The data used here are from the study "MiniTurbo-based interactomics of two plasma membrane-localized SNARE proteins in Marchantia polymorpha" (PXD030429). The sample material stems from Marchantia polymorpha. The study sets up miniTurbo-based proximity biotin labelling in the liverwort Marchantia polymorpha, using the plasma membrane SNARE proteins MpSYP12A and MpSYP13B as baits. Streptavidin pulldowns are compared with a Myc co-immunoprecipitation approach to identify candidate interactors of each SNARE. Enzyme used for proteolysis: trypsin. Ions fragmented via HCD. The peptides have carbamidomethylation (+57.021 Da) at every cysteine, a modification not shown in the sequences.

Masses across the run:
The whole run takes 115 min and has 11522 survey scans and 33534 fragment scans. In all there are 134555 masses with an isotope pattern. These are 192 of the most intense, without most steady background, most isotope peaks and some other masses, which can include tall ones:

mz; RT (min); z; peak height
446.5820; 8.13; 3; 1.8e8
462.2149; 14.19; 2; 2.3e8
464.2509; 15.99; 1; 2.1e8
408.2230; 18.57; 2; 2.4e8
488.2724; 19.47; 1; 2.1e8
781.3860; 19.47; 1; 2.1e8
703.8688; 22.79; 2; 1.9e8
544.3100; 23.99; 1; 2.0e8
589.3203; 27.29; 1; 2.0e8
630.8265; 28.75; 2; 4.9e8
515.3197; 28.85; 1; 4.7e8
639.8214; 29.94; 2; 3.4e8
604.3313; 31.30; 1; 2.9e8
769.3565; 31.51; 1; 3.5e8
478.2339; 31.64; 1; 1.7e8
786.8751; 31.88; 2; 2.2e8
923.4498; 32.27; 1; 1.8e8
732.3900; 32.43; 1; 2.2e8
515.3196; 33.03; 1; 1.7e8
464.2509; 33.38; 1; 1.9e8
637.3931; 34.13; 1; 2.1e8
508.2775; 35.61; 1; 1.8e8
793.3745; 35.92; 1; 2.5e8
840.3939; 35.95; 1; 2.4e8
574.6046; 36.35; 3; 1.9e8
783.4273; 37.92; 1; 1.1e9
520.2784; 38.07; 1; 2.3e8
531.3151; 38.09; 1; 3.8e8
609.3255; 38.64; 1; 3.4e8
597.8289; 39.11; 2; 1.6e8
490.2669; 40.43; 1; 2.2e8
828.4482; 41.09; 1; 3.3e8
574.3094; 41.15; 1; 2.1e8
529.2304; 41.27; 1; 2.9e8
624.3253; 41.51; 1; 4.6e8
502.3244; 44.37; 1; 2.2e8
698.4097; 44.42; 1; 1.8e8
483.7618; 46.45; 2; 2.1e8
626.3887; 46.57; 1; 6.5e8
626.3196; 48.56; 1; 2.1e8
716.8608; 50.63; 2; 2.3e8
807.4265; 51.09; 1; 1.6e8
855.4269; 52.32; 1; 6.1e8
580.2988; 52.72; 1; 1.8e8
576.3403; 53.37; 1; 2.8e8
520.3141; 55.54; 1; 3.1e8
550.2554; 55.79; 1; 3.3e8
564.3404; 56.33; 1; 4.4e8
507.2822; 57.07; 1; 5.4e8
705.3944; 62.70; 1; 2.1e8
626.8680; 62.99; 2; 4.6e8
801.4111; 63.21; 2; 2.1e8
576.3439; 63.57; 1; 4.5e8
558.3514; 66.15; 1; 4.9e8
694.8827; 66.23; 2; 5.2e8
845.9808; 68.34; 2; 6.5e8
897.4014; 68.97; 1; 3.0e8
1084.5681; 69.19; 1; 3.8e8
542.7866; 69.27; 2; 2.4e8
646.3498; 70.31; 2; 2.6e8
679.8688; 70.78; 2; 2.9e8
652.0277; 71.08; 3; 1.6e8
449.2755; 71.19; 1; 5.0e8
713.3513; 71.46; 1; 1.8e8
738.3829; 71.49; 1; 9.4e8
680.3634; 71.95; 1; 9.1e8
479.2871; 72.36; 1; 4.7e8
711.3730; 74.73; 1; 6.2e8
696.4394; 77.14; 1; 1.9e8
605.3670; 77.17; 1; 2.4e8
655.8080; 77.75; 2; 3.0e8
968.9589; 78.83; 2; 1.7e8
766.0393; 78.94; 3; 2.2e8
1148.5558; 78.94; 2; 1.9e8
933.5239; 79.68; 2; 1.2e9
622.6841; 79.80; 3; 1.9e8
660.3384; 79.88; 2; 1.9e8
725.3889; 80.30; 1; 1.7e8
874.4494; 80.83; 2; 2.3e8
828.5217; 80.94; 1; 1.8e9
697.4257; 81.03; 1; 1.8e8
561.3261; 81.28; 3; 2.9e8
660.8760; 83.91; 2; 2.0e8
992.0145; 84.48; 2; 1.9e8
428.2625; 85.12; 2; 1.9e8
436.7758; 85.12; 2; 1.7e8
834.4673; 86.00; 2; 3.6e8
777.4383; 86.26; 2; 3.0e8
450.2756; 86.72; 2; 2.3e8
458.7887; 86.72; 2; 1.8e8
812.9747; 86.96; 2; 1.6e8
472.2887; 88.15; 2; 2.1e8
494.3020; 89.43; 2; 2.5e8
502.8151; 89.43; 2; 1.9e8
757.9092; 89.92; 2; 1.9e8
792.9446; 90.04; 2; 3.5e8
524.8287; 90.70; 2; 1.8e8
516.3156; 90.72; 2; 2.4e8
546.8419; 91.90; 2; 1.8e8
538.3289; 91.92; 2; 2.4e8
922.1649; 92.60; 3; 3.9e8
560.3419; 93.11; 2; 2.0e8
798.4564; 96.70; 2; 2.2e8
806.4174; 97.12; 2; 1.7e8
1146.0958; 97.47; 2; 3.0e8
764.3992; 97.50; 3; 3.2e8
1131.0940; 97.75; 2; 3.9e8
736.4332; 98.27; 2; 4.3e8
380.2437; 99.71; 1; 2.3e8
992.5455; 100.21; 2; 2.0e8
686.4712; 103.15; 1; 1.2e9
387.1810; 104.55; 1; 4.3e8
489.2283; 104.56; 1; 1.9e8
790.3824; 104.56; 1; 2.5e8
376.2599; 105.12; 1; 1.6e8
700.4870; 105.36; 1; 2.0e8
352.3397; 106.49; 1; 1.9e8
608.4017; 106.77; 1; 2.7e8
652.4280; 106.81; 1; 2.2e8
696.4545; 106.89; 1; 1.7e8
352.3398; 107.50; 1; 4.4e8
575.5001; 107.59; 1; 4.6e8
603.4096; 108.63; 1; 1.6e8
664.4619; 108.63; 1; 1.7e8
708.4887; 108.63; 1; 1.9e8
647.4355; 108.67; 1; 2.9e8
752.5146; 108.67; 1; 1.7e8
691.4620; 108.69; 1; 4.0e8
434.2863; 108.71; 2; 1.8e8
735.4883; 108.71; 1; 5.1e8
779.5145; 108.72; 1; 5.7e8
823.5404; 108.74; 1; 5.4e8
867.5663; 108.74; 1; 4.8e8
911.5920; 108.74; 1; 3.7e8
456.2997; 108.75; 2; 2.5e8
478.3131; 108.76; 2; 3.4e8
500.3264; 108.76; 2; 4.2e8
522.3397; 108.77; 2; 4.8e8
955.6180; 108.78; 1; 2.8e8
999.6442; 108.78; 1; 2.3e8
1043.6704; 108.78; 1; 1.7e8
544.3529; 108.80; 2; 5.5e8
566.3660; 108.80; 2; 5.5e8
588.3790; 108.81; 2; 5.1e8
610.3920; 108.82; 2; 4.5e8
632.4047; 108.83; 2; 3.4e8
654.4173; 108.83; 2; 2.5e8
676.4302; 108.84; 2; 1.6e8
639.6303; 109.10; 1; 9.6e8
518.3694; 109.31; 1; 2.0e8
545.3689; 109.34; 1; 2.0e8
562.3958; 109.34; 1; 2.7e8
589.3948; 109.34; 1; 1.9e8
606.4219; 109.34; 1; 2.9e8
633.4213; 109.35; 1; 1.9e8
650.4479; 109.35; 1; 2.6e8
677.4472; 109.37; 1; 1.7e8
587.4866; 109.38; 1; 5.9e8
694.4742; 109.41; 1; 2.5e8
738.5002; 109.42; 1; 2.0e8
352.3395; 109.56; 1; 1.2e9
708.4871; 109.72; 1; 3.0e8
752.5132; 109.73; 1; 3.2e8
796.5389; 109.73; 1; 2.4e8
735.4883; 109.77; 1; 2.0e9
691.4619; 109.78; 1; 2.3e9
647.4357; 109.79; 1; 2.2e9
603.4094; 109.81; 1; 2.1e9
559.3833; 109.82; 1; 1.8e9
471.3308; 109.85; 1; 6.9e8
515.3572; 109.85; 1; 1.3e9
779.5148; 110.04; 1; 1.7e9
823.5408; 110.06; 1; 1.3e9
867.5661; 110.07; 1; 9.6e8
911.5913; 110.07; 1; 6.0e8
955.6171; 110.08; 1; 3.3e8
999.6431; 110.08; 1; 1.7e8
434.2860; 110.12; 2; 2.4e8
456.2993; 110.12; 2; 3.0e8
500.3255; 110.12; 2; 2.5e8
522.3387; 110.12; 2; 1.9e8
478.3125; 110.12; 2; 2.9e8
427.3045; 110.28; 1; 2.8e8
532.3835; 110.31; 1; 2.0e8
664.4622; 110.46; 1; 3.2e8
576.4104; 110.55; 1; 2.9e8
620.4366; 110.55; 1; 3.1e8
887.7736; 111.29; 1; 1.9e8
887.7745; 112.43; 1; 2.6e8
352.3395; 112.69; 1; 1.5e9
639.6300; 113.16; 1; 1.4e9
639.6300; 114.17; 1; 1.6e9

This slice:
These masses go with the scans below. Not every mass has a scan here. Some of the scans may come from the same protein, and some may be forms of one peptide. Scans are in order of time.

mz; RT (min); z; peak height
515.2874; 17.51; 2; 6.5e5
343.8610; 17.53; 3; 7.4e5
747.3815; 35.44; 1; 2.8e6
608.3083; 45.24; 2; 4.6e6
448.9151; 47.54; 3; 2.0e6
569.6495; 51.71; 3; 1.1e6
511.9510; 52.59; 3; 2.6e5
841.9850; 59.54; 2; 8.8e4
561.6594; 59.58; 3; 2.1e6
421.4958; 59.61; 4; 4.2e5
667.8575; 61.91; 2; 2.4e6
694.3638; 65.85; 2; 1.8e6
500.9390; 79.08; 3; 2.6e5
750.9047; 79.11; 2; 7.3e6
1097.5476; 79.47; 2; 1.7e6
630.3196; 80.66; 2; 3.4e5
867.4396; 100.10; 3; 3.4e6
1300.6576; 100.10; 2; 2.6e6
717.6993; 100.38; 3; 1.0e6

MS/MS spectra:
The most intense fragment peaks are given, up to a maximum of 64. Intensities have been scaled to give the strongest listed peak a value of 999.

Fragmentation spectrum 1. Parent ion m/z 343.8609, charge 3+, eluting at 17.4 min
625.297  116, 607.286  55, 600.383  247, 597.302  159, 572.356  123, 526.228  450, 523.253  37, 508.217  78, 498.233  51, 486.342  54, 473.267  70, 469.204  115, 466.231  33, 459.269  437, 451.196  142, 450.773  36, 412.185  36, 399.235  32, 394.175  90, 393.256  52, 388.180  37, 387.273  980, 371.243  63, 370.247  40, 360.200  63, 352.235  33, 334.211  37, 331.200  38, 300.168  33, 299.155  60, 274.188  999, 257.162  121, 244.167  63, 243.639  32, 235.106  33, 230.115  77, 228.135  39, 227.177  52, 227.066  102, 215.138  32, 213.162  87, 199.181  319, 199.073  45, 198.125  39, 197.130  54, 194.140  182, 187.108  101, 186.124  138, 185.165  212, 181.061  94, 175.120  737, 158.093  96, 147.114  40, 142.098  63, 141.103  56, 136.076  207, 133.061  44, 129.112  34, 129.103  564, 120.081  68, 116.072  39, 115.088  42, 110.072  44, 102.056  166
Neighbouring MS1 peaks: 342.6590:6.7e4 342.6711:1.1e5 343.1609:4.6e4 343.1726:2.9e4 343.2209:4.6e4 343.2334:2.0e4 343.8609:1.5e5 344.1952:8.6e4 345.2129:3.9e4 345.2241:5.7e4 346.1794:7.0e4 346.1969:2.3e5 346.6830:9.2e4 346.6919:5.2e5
Marked peaks: y1 +R 175.120; y2 +V 274.188; y3 +L 387.273; y3++ 194.140; y4 +V 486.342; y6 +GG 600.383; y8++ +GK 393.256; y9++ +D 450.773; y1-NH3 158.093; y2-NH3 257.162; y3-NH3 370.247; b2-H2O 227.066; b4-H2O 412.185; b5-H2O 469.204; b5-H2O++ 235.106; b6-H2O 526.228; b7-H2O 625.297; a1 102.056; int. VL-CO 185.165; int. GK 186.124; int. VL 213.162; int. GKGG 300.168
Possible peptides:
1. EDGKGGVLVR | 99%
Source protein: Kinesin motor domain-containing protein (AXG93_4413s1040, A0A176W369)

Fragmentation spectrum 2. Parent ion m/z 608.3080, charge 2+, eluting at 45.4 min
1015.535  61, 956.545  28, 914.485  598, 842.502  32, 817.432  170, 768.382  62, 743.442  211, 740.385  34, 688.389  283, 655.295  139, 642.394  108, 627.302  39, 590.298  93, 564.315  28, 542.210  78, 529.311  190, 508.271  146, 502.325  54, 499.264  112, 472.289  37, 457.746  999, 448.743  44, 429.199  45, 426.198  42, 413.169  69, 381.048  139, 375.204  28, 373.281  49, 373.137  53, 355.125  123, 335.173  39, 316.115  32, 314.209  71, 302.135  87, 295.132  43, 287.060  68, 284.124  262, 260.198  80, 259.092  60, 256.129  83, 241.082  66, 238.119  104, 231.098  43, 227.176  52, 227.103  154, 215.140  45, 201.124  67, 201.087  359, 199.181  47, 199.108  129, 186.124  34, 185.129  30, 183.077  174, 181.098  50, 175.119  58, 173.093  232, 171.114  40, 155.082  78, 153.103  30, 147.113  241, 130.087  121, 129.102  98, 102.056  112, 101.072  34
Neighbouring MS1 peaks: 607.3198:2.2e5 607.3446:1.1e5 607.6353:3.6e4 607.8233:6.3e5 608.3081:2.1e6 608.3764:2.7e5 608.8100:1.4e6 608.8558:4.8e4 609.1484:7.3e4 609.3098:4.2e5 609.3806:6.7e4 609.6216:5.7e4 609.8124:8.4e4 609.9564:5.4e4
Marked peaks: y1 +K 147.113; y2 +I 260.198; y3 +L 373.281; y4 +E 502.325; y6 +GE 688.389; y7 +E 817.432; y8 +P 914.485; y8++ 457.746; y9 +T 1015.535; y9++ 508.271; b2 +EA 201.087; b3 +T 302.135; y1-H2O 129.102; y1-NH3 130.087; y8-H2O++ 448.743; y9-H2O++ 499.264; b2-H2O 183.077; b3-H2O 284.124; a1 102.056; a2 173.093; int. TP-CO 171.114; int. TP-H2O 181.098; int. TP 199.108; int. LI-CO 199.181; int. PE 227.103; int. LI 227.176; int. EE-CO 231.098; int. EE-H2O 241.082; int. EE 259.092; int. EGE 316.115; int. PEGE 413.169; int. GEEL 429.199; int. PEGEE 542.210; int. PEGEEL 655.295
Possible peptides:
1. EATPEGEELIK | 99%
Source protein: Kinesin motor domain-containing protein (AXG93_4413s1040, A0A176W369)

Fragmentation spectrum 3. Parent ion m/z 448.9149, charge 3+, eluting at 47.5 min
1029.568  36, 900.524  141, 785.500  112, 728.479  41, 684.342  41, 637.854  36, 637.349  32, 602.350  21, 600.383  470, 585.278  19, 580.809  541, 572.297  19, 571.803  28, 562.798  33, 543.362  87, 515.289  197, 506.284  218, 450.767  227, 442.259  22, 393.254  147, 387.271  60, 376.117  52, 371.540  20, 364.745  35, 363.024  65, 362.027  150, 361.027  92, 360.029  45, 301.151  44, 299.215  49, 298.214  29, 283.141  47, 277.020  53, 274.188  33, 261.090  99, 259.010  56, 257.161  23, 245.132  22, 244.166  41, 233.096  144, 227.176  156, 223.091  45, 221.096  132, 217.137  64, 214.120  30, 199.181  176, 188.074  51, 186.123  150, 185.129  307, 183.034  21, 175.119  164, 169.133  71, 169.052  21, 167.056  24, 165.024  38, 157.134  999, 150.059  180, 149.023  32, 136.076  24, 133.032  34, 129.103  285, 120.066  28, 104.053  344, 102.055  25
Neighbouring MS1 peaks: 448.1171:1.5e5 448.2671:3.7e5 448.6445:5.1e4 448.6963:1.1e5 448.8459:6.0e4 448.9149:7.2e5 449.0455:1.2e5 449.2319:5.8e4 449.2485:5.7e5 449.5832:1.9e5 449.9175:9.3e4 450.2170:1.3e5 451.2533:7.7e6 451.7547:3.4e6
Compared with scan 1, this peptide measures about 315.16 Da heavier. The peaks in common include scan 1's y1, y2, y3, y6, y8++ and y9++.
Marked peaks: y1 +R 175.119; y2 +V 274.188; y3 +L 387.271; y5 +GV 543.362; y6 +G 600.383; y7 +K 728.479; y7++ 364.745; y8 +G 785.500; y8++ 393.254; y9 +D 900.524; y9++ 450.767; y10 +E 1029.568; y10++ 515.289; y11++ +M 580.809; y12++ +L 637.349; b2 +AL 185.129; y2-NH3 257.161; y10-H2O++ 506.284; y11-H2O++ 571.803; y11-NH3++ 572.297; a2 157.134; int. GK 186.123; int. GGV 214.120; int. LM-CO 217.137; int. ME-CO 233.096; int. LM 245.132; int. ME 261.090; int. DGK 301.151; int. MED 376.117; immonium E 102.055; immonium M 104.053; y12++ isotope 637.854
Possible peptides:
1. ALMEDGKGGVLVR | 99%
Source protein: Kinesin motor domain-containing protein (AXG93_4413s1040, A0A176W369)

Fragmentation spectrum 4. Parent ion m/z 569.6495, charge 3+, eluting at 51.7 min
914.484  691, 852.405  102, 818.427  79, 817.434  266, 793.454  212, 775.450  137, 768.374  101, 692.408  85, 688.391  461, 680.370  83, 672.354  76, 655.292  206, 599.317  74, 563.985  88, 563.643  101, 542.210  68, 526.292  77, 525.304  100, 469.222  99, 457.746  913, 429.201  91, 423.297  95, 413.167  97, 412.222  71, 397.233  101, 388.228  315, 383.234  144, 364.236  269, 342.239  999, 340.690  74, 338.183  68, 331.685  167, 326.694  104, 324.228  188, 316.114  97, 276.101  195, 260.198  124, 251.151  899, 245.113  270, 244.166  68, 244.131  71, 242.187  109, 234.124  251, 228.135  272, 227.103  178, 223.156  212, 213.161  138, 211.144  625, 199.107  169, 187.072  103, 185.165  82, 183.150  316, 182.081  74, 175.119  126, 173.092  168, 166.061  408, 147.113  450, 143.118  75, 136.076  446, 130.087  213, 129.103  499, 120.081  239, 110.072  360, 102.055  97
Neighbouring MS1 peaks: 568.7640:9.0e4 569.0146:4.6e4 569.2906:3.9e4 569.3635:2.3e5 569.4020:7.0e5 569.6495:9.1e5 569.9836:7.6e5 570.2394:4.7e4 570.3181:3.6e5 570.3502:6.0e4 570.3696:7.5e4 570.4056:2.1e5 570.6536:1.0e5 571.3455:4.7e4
Against scan 2, the neutral mass is about 491.33 Da heavier. The peaks in common include scan 2's y1, y2, y6, y7, y8 and y8++. Moved by the same mass: that scan's b2 to 692.408 (b6 here), b3 to 793.454 (b7 here).
Marked peaks: y1 +K 147.113; y2 +I 260.198; y6 688.391; y7 +E 817.434; y8 +P 914.484; y8++ 457.746; y12++ 672.354; b2 +IH 251.151; b3 +I 364.236; b6 +KEA 692.408; b7 +T 793.454; b7++ 397.233; y1-H2O 129.103; y1-NH3 130.087; y2-H2O 242.187; b7-H2O 775.450; b7-H2O++ 388.228; a2 223.156; parent-H2O+++ 563.643; int. AT 173.092; int. EG 187.072; int. TP 199.107; int. PE 227.103; int. EGE 316.114; int. PEGE 413.167; int. GEEL 429.201; int. PEGEE 542.210; int. PEGEEL 655.292; immonium E 102.055; immonium H 110.072
Possible peptides:
1. IHIKEATPEGEELIK | 99%
Source protein: Kinesin motor domain-containing protein (AXG93_4413s1040, A0A176W369)

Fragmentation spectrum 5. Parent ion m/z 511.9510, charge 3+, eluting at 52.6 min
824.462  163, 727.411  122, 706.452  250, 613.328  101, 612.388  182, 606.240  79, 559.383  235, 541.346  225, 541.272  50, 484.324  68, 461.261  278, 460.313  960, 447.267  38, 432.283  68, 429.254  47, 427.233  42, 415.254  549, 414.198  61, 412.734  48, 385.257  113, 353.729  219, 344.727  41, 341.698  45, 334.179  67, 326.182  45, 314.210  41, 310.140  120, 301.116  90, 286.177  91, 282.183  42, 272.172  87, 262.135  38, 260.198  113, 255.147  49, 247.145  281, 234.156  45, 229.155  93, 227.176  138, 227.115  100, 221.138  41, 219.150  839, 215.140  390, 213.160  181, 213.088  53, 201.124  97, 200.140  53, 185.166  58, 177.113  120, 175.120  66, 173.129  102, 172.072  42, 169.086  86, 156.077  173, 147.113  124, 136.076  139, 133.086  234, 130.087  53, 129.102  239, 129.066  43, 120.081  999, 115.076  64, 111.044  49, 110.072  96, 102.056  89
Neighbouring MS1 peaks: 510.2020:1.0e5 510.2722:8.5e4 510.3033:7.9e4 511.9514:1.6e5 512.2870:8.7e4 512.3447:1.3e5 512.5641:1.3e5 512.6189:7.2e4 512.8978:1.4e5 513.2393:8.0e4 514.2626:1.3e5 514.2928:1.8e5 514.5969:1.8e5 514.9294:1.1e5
Marked peaks: y1 +R 175.120; y2 +P 272.172; y3 +I 385.257; y4 +V 484.324; y5 +G 541.346; y6 +A 612.388; y7 +D 727.411; y8 +P 824.462; y8++ 412.734; y9++ +P 461.261; b2 +AK 200.140; b6 613.328; y2-NH3 255.147; y4-NH3++ 234.156; immonium E 102.056
Possible peptides:
1. AKNGELPPDAGVIPR | 99%
Source protein: Kinesin motor domain-containing protein (AXG93_4413s1040, A0A176W369)

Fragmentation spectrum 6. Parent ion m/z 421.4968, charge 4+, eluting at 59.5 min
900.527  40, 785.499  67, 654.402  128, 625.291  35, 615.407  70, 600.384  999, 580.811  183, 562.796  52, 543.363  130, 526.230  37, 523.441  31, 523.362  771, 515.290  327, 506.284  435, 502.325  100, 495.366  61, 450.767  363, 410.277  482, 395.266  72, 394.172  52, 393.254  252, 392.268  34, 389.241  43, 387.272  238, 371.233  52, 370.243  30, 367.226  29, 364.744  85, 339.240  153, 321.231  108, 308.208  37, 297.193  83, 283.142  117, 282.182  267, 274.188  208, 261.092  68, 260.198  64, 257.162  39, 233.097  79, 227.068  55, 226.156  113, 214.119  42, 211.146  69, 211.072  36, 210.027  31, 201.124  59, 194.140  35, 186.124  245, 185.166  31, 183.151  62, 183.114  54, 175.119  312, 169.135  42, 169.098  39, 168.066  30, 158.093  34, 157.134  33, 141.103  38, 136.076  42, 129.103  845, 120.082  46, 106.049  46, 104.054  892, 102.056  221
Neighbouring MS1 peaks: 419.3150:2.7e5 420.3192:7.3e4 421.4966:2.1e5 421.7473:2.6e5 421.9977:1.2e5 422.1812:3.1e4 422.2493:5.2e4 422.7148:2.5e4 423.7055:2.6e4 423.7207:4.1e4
Compared with scan 3, the neutral mass is about 338.24 Da heavier. The peaks in common include that scan's y6, y7++, y8, y8++, y9, y9++, y10++ and y11++. Moved by the same mass: that scan's b2 to 523.362 (b5 here).
Marked peaks: y1 +R 175.119; y2 +V 274.188; y3 +L 387.272; y3++ 194.140; y5 +GV 543.363; y6 +G 600.384; y7++ +K 364.744; y8 +G 785.499; y8++ 393.254; y9 +D 900.527; y9++ 450.767; y10++ +E 515.290; y11++ +M 580.811; b2 +KP 226.156; b3 +L 339.240; b4 +A 410.277; b5 +L 523.362; b6 +M 654.402; y1-NH3 158.093; y2-NH3 257.162; y3-NH3 370.243; y10-H2O++ 506.284; b3-H2O 321.231; b4-H2O 392.268; a5 495.366; int. PL-CO 183.151; int. GK 186.124; int. PL 211.146; int. GGV 214.119; int. ME-CO 233.097; int. ME 261.092; int. PLA 282.182; int. PLAL 395.266; immonium E 102.056; immonium M 104.054
Possible peptides:
1. KPLALMEDGKGGVLVR | 99%
Source protein: Kinesin motor domain-containing protein (AXG93_4413s1040, A0A176W369)

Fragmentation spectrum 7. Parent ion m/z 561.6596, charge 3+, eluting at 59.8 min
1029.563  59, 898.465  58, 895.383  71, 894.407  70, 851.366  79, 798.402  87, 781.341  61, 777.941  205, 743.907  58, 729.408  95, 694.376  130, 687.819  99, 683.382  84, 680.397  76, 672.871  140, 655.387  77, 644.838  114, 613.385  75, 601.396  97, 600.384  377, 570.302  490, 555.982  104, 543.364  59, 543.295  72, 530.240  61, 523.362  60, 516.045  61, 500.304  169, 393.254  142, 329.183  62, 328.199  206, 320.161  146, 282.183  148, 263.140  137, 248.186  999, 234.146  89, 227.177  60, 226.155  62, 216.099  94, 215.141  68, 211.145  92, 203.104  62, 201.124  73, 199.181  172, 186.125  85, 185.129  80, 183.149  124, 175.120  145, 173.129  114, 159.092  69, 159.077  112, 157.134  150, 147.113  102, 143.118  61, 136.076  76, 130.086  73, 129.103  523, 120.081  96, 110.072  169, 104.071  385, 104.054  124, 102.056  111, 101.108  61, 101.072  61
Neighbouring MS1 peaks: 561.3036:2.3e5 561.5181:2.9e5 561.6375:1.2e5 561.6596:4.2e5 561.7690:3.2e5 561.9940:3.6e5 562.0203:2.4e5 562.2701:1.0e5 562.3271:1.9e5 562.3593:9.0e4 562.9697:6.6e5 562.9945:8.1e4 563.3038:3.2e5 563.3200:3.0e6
Same neutral mass as scan 6, in a different charge state and at about the same time. Recurring here: scan 6's b2, b5, y1, y5, y6 and y8++.
Marked peaks: y1 +R 175.120; y5 543.364; y6 +G 600.384; y8++ +GK 393.254; y10 +ED 1029.563; y13++ +ALM 672.871; y14++ +L 729.408; y15++ +P 777.941; b2 +KP 226.155; b5 +LAL 523.362; b8 +MED 898.465; a1 101.108; parent-NH3+++ 555.982; immonium E 102.056; immonium M 104.054
Possible peptides:
1. KPLALMEDGKGGVLVR | 99%
Source protein: Kinesin motor domain-containing protein (AXG93_4413s1040, A0A176W369)

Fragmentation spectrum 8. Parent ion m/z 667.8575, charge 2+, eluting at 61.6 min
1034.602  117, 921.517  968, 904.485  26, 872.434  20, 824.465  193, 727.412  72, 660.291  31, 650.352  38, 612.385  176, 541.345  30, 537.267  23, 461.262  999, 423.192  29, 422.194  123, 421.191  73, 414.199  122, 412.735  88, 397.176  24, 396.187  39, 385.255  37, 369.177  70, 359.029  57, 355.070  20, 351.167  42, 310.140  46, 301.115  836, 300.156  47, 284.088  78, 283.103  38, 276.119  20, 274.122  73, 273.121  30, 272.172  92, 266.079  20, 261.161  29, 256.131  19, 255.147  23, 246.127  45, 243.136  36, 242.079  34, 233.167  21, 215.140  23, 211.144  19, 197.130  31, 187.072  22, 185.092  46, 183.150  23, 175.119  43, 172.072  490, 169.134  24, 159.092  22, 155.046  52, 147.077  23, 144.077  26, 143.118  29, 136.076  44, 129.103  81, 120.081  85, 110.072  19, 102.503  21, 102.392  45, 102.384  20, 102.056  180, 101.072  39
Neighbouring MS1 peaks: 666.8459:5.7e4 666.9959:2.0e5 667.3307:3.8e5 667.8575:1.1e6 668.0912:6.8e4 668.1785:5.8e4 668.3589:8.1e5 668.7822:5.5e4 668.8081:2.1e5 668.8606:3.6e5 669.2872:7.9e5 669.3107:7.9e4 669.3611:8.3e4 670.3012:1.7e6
Against scan 5, the neutral mass is about 199.13 Da lighter. The peaks in common include that scan's y2, y3, y5, y6, y7, y8, y8++ and y9++. Moved by the same mass: that scan's b6 to 414.199 (b4 here).
Marked peaks: y1 +R 175.119; y2 +P 272.172; y3 +I 385.255; y5 +GV 541.345; y6 +A 612.385; y7 +D 727.412; y8 +P 824.465; y8++ 412.735; y9 +P 921.517; y9++ 461.262; y10 +L 1034.602; b2 +NG 172.072; b3 +E 301.115; b4 +L 414.199; y2-NH3 255.147; y9-NH3 904.485; b2-NH3 155.046; b3-H2O 283.103; b3-NH3 284.088; b4-H2O 396.187; b4-NH3 397.176; a2 144.077; a3 273.121; int. LP-CO 183.150; int. GE 187.072; int. LP 211.144; int. EL-CO 215.140; int. EL 243.136; int. GEL 300.156; int. PPD 310.140; int. PPDAGV 537.267; immonium E 102.056
Possible peptides:
1. NGELPPDAGVIPR | 99%
Source protein: Kinesin motor domain-containing protein (AXG93_4413s1040, A0A176W369)

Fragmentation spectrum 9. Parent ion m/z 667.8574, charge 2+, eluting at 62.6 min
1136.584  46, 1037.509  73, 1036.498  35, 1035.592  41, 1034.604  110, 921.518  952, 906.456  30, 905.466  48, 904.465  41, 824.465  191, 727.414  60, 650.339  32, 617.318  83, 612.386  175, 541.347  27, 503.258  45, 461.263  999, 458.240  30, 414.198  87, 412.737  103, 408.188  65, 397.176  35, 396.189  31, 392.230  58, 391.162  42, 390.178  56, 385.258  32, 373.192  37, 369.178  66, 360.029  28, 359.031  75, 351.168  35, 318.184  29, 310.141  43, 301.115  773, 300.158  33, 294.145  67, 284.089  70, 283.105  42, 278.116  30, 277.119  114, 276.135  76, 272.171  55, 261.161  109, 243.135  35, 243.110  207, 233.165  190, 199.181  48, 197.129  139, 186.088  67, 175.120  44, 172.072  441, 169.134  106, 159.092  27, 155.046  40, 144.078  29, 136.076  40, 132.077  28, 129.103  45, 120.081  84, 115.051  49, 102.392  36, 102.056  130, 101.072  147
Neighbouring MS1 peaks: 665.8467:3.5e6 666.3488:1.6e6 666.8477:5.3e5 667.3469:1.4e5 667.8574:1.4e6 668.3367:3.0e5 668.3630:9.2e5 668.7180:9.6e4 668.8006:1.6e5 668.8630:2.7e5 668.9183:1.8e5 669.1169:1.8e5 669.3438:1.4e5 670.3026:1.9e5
Same precursor as scan 8. The peaks in common include that scan's y5, y6, y7, y8, y8++, y9, y9++ and y10.
Marked peaks: y1 +R 175.120; y2 +P 272.171; y3 +I 385.258; y5 +GV 541.347; y6 +A 612.386; y7 +D 727.414; y8 +P 824.465; y8++ 412.737; y9 +P 921.518; y9++ 461.263; y10 +L 1034.604; b2 +NG 172.072; b3 +E 301.115; b4 +L 414.198; b2-NH3 155.046; b3-H2O 283.105; b3-NH3 284.089; b4-H2O 396.189; b4-NH3 397.176; a2 144.078; int. EL 243.135; int. GEL 300.158; int. PPD 310.141; immonium E 102.056
Possible peptides:
1. NGELPPDAGVIPR | 99%
Source protein: Kinesin motor domain-containing protein (AXG93_4413s1040, A0A176W369)

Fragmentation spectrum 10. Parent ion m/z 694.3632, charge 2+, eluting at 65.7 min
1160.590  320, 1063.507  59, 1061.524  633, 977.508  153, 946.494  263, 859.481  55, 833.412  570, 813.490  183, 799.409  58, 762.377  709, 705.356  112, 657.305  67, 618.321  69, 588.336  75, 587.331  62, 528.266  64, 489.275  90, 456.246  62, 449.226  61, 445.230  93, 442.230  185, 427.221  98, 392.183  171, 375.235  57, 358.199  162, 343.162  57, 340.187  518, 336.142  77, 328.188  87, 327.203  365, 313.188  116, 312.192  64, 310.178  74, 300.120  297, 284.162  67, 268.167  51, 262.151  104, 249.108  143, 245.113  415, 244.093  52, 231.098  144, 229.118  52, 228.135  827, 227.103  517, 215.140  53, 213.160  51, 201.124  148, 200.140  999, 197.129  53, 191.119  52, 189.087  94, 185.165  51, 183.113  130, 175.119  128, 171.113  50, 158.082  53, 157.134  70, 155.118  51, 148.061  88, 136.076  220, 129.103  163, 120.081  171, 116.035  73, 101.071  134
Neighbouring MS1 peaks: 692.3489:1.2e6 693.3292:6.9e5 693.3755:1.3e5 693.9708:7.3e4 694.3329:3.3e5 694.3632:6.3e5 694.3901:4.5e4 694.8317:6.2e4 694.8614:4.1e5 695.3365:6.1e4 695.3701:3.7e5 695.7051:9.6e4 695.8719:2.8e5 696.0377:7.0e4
Marked peaks: y1 +R 175.119; y2 +S 262.151; y3 +I 375.235; y4 +N 489.275; y5 +E 618.321; y6 +S 705.356; y7 +G 762.377; y8 +A 833.412; y9 +L 946.494; y10 +D 1061.524; y11 +V 1160.590; b2 +NL 228.135; b3 +V 327.203; b4 +D 442.230; b3-NH3 310.178; a2 200.140; int. IS-H2O 183.113; int. LV-CO 185.165; int. IS 201.124; int. LV 213.160; int. DL 229.118; int. EN 244.093; int. LVD 328.188
Possible peptides:
1. NLVDLAGSENISR | 99%
Source protein: Kinesin motor domain-containing protein (AXG93_4413s1040, A0A176W369)

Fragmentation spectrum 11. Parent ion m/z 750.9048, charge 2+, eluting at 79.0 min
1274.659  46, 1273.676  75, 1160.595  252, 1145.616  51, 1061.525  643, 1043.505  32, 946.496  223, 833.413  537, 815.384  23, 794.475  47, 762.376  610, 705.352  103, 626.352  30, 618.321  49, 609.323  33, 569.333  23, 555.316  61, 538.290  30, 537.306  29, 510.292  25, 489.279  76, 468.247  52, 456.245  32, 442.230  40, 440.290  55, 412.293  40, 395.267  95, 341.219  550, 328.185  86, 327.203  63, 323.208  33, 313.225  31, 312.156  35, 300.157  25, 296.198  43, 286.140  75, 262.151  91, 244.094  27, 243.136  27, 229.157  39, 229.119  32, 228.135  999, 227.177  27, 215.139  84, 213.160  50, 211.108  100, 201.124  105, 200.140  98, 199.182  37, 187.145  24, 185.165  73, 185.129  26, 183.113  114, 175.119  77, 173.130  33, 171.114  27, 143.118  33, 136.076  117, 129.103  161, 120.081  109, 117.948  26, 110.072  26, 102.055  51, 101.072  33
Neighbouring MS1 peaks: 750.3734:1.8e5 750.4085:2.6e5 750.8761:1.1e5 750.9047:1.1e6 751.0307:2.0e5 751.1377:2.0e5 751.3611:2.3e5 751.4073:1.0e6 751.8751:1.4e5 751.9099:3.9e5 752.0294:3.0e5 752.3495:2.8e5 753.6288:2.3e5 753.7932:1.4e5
Against scan 10, this peptide measures about 113.08 Da heavier. Shared peaks include scan 10's y4, y5, y6, y7, y8, y9, y10 and y11. Shifted by that mass: scan 10's b2 to 341.219 (b3 here), b3 to 440.290 (b4 here), b4 to 555.316 (b5 here).
Marked peaks: y1 +R 175.119; y2 +S 262.151; y4 +NI 489.279; y5 +E 618.321; y6 +S 705.352; y7 +G 762.376; y8 +A 833.413; y9 +L 946.496; y10 +D 1061.525; y11 +V 1160.595; y12 +L 1273.676; b2 +LN 228.135; b3 +L 341.219; b4 +V 440.290; b5 +D 555.316; y10-H2O 1043.505; b2-NH3 211.108; b3-H2O 323.208; b5-H2O 537.306; b5-NH3 538.290; a2 200.140; a3 313.225; a4 412.293; int. IS-CO 173.130; int. IS-H2O 183.113; int. LA 185.129; int. LV-CO 185.165; int. IS 201.124; int. LV 213.160; int. DL 229.119; int. EN 244.094; int. DLA 300.157; int. NLV 327.203; int. LVD 328.185; int. NLVD 442.230; immonium E 102.055
Possible peptides:
1. LNLVDLAGSENISR | 99%
Source protein: Kinesin motor domain-containing protein (AXG93_4413s1040, A0A176W369)

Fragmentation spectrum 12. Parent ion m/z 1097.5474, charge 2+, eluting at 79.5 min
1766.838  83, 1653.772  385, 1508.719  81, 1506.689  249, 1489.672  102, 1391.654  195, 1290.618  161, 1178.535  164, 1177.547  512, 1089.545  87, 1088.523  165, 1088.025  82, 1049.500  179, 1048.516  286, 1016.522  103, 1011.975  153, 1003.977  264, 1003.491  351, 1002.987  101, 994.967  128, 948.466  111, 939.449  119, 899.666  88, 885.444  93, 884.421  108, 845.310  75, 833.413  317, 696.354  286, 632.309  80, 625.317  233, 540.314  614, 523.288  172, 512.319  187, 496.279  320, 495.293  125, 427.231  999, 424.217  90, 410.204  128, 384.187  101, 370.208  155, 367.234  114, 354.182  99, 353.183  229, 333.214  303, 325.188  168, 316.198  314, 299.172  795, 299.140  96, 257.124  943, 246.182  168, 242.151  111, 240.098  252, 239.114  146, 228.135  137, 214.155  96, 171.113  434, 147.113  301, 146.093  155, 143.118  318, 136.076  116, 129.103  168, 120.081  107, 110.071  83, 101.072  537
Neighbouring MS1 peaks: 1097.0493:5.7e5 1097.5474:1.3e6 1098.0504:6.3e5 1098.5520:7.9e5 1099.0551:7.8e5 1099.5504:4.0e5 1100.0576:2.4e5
Marked peaks: y1 +K 147.113; y2 +V 246.182; y3 +S 333.214; y4 +Y 496.279; y5 +E 625.317; y6 +A 696.354; y7 +H 833.413; y9 +SQ 1048.516; y10 +E 1177.547; y11 +L 1290.618; y12 +T 1391.654; y13 +D 1506.689; y14 +F 1653.772; y15 +I 1766.838; y17++ +QQ 1011.975; b2 +AV 171.113; b3 +Q 299.172; b4 +Q 427.231; b5 +I 540.314; b9 1016.522; y1-H2O 129.103; y13-NH3 1489.672; y16-NH3++ 939.449; y17-H2O++ 1002.987; y17-NH3++ 1003.491; b4-NH3 410.204; b5-NH3 523.288; b8-H2O 885.444; a2 143.118; a5 512.319; parent-H2O++ 1088.025; parent-NH3++ 1088.523; int. QI-CO 214.155; int. VQ 228.135; int. QI 242.151; int. QQ 257.124; int. QQI 370.208; immonium Q 101.072; immonium H 110.071; immonium F 120.081; immonium Y 136.076
Possible peptides:
1. AVQQIFDTLESQHAEYSVK via the M+1 peak | 99%
Source protein: Kinesin motor domain-containing protein (AXG93_4413s1040, A0A176W369)

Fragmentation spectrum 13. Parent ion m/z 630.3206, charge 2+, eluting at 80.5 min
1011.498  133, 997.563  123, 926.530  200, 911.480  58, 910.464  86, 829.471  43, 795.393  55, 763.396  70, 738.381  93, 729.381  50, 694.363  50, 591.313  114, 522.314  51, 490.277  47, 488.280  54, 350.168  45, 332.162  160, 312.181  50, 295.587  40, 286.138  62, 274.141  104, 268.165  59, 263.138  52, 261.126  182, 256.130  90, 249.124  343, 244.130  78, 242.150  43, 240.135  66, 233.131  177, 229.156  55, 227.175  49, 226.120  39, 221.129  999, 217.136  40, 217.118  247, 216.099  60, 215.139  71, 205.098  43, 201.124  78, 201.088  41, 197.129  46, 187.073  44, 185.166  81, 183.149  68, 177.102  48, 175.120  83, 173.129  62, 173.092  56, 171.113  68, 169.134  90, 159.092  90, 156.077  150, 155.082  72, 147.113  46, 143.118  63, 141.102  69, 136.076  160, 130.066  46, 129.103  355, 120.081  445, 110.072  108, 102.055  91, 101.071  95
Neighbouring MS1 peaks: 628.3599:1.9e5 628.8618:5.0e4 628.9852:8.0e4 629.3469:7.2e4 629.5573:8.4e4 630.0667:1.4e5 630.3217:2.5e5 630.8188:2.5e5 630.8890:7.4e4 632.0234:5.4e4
Marked peaks: y2 +PT 217.118; y3 +G 274.141; y7 763.396; y8 +F 910.464; y9 +T 1011.498; b2 +TF 249.124; b3 +T 350.168; y1-H2O 102.055; y3-H2O 256.130; b3-H2O 332.162; a2 221.129; int. GP 155.082; int. FG-CO 177.102; int. FG 205.098; int. DK 244.130; immonium F 120.081
Possible peptides:
1. TFTFDKVFGPT | 98%
Source protein: Kinesin motor domain-containing protein (AXG93_4413s1040, A0A176W369)

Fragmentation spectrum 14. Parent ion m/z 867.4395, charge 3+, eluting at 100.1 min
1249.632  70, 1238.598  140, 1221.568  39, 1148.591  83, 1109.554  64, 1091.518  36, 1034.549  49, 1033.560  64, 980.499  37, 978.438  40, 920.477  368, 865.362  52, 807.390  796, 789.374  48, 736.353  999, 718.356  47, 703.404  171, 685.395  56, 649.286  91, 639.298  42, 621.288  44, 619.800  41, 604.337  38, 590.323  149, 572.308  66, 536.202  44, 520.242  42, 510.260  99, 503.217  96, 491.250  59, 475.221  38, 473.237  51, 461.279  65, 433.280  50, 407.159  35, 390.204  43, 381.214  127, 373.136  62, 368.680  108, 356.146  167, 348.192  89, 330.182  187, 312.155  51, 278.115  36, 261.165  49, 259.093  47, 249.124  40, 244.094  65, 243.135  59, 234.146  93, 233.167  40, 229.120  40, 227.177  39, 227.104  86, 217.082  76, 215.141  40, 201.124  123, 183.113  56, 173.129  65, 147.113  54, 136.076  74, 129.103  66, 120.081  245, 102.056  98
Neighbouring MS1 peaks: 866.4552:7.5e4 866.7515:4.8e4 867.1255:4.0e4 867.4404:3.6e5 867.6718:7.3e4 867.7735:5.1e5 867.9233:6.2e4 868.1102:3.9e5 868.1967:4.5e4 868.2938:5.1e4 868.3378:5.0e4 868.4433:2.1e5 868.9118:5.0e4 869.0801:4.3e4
Marked peaks: y1 +K 147.113; y2 +S 234.146; y3 +F 381.214; y4 +E 510.260; y5 +E 639.298; y6 +P 736.353; y6++ 368.680; y7 +A 807.390; y8 +L 920.477; y9 +L 1033.560; y10 +D 1148.591; y11 +T 1249.632; b2 +VT 201.124; b3 +F 348.192; b4 +L 461.279; b5 +E 590.323; b6 +L 703.404; b9 +YNE 1109.554; b10 +E 1238.598; y1-H2O 129.103; y5-H2O 621.288; y7-H2O 789.374; b2-H2O 183.113; b3-H2O 330.182; b5-H2O 572.308; b6-H2O 685.395; b10-NH3 1221.568; a2 173.129; a4 433.280; int. IT 215.141; int. TD 217.082; int. PE 227.104; int. LL 227.177; int. DL 229.120; int. LE 243.135; int. NE 244.094; int. TF 249.124; int. EE 259.093; int. YN 278.115; int. PEE 356.146; int. NEE 373.136; int. FLE 390.204; int. YNE 407.159; int. TFLE 491.250; int. PEEF 503.217; int. ELYN 520.242; int. YNEE 536.202; immonium E 102.056; immonium F 120.081; immonium Y 136.076
Possible peptides:
1. VTFLELYNEEITDLLAPEEFSK | 99%
Source protein: Kinesin motor domain-containing protein (AXG93_4413s1040, A0A176W369)

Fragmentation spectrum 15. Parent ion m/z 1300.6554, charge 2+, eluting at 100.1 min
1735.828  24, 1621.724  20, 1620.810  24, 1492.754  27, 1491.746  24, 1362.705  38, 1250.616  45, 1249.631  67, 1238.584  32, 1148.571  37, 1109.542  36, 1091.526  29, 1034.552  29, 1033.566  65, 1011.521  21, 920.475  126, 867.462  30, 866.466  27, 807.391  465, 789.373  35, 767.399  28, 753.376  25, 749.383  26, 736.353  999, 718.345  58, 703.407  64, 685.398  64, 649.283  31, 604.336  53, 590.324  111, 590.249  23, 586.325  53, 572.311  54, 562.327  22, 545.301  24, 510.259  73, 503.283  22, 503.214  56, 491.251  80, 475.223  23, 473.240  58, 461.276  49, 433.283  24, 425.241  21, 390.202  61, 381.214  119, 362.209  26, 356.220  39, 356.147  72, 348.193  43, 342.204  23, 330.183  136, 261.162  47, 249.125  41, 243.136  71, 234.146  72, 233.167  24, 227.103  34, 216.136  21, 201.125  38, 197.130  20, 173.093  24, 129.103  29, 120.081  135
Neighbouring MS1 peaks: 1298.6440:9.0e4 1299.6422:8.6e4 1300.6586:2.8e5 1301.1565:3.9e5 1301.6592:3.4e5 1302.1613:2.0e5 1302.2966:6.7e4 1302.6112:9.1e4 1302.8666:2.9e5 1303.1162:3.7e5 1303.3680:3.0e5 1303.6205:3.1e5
The same neutral mass as scan 14, in a different charge state and at about the same time. Shared peaks include scan 14's y3, y4, y6, y7, y8, y9, y10 and y11.
Marked peaks: y2 +SK 234.146; y3 +F 381.214; y4 +E 510.259; y6 +PE 736.353; y7 +A 807.391; y8 +L 920.475; y9 +L 1033.566; y10 +D 1148.571; y11 +T 1249.631; y12 +I 1362.705; y13 +E 1491.746; y14 +E 1620.810; b2 +VT 201.125; b3 +F 348.193; b4 +L 461.276; b5 +E 590.324; b6 +L 703.407; b7 +Y 866.466; b9 +NE 1109.542; b10 +E 1238.584; y1-H2O 129.103; y2-H2O 216.136; y6-H2O 718.345; y7-H2O 789.373; b3-H2O 330.183; b5-H2O 572.311; b6-H2O 685.398; b9-H2O 1091.526; a4 433.283; a5 562.327; int. PE 227.103; int. FL-CO 233.167; int. LE 243.136; int. TF 249.125; int. FL 261.162; int. DLL 342.204; int. PEE 356.147; int. LEL 356.220; int. TFL 362.209; int. FLE 390.202; int. TFLE 491.251; int. PEEF 503.214; int. PEEFS 590.249; immonium F 120.081; b7 isotope 867.462; y13 isotope 1492.754
Possible peptides:
1. VTFLELYNEEITDLLAPEEFSK | 99%
Source protein: Kinesin motor domain-containing protein (AXG93_4413s1040, A0A176W369)

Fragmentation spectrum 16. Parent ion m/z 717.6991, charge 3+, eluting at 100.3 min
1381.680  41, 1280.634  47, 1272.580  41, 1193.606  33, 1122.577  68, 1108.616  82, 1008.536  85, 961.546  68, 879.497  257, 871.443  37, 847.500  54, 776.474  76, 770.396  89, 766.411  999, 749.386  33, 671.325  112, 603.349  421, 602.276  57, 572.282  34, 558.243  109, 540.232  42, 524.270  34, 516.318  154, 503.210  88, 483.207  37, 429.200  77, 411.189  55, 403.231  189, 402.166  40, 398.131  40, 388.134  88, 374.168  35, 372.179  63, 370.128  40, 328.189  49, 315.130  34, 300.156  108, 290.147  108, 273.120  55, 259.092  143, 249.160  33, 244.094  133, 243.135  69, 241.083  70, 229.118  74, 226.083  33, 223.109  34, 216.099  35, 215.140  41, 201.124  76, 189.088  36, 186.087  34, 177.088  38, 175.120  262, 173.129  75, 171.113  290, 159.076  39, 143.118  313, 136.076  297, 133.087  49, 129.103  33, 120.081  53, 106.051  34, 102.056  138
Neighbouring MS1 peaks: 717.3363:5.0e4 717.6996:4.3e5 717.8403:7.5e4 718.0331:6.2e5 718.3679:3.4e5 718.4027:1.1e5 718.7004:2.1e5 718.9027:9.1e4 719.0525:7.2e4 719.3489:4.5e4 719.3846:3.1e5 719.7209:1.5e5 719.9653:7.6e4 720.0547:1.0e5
Marked peaks: y1 +R 175.120; y2 +D 290.147; y3 +L 403.231; y4 +L 516.318; y5 +S 603.349; y6 +Y 766.411; y7 +I 879.497; y8 +E 1008.536; y9 +N 1122.577; y10 +A 1193.606; y11 +S 1280.634; y12 +T 1381.680; b2 +GL 171.113; b3 +E 300.156; b4 +E 429.200; b5 +E 558.243; b6 +I 671.325; b7 +V 770.396; b8 +T 871.443; b12 1272.580; y2-NH3 273.120; y6-NH3 749.386; b4-H2O 411.189; b5-H2O 540.232; a2 143.118; int. SA 159.076; int. VT-CO 173.129; int. AN 186.087; int. TS 189.088; int. VT 201.124; int. LE-CO 215.140; int. NE-CO 216.099; int. NE-H2O 226.083; int. LD 229.118; int. EE-H2O 241.083; int. LE 243.135; int. NE 244.094; int. EE 259.092; int. ANE 315.130; int. EEE-H2O 370.128; int. LEE 372.179; int. TSAN 374.168; int. EEE 388.134; int. SANE 402.166; immonium E 102.056; immonium Y 136.076
Possible peptides:
1. GLEEEIVTSANEIYSLLDR | 99%
Source protein: Kinesin motor domain-containing protein (AXG93_4413s1040, A0A176W369)

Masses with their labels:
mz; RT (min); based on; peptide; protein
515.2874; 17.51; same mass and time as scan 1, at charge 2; EDGKGGVLVR; Kinesin motor domain-containing protein (A0A176W369)
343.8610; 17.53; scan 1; EDGKGGVLVR; Kinesin motor domain-containing protein (A0A176W369)
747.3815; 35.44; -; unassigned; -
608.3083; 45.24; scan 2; EATPEGEELIK; Kinesin motor domain-containing protein (A0A176W369)
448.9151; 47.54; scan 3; ALMEDGKGGVLVR; Kinesin motor domain-containing protein (A0A176W369)
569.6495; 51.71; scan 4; IHIKEATPEGEELIK; Kinesin motor domain-containing protein (A0A176W369)
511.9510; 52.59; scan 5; AKNGELPPDAGVIPR; Kinesin motor domain-containing protein (A0A176W369)
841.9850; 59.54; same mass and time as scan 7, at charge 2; KPLALMEDGKGGVLVR; Kinesin motor domain-containing protein (A0A176W369)
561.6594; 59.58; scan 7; KPLALMEDGKGGVLVR; Kinesin motor domain-containing protein (A0A176W369)
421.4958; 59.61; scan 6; KPLALMEDGKGGVLVR; Kinesin motor domain-containing protein (A0A176W369)
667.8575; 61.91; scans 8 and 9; NGELPPDAGVIPR; Kinesin motor domain-containing protein (A0A176W369)
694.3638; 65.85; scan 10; NLVDLAGSENISR; Kinesin motor domain-containing protein (A0A176W369)
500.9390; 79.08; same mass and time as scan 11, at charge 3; LNLVDLAGSENISR; Kinesin motor domain-containing protein (A0A176W369)
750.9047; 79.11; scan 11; LNLVDLAGSENISR; Kinesin motor domain-containing protein (A0A176W369)
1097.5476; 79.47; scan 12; AVQQIFDTLESQHAEYSVK via the M+1 peak; Kinesin motor domain-containing protein (A0A176W369)
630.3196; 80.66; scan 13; TFTFDKVFGPT; Kinesin motor domain-containing protein (A0A176W369)
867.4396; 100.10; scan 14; VTFLELYNEEITDLLAPEEFSK; Kinesin motor domain-containing protein (A0A176W369)
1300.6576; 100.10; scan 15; VTFLELYNEEITDLLAPEEFSK; Kinesin motor domain-containing protein (A0A176W369)
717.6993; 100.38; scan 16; GLEEEIVTSANEIYSLLDR; Kinesin motor domain-containing protein (A0A176W369)

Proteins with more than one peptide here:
- Scans 1, 2, 3, 4, 5, 6, 7, 8, 9, 10, 11, 12, 13, 14, 15 and 16: 13 peptides of Kinesin motor domain-containing protein (AXG93_4413s1040, A0A176W369). These scans cover residues 60-70, 117-172, 180-214, 241-255 and 259-272 of its 1016 residues.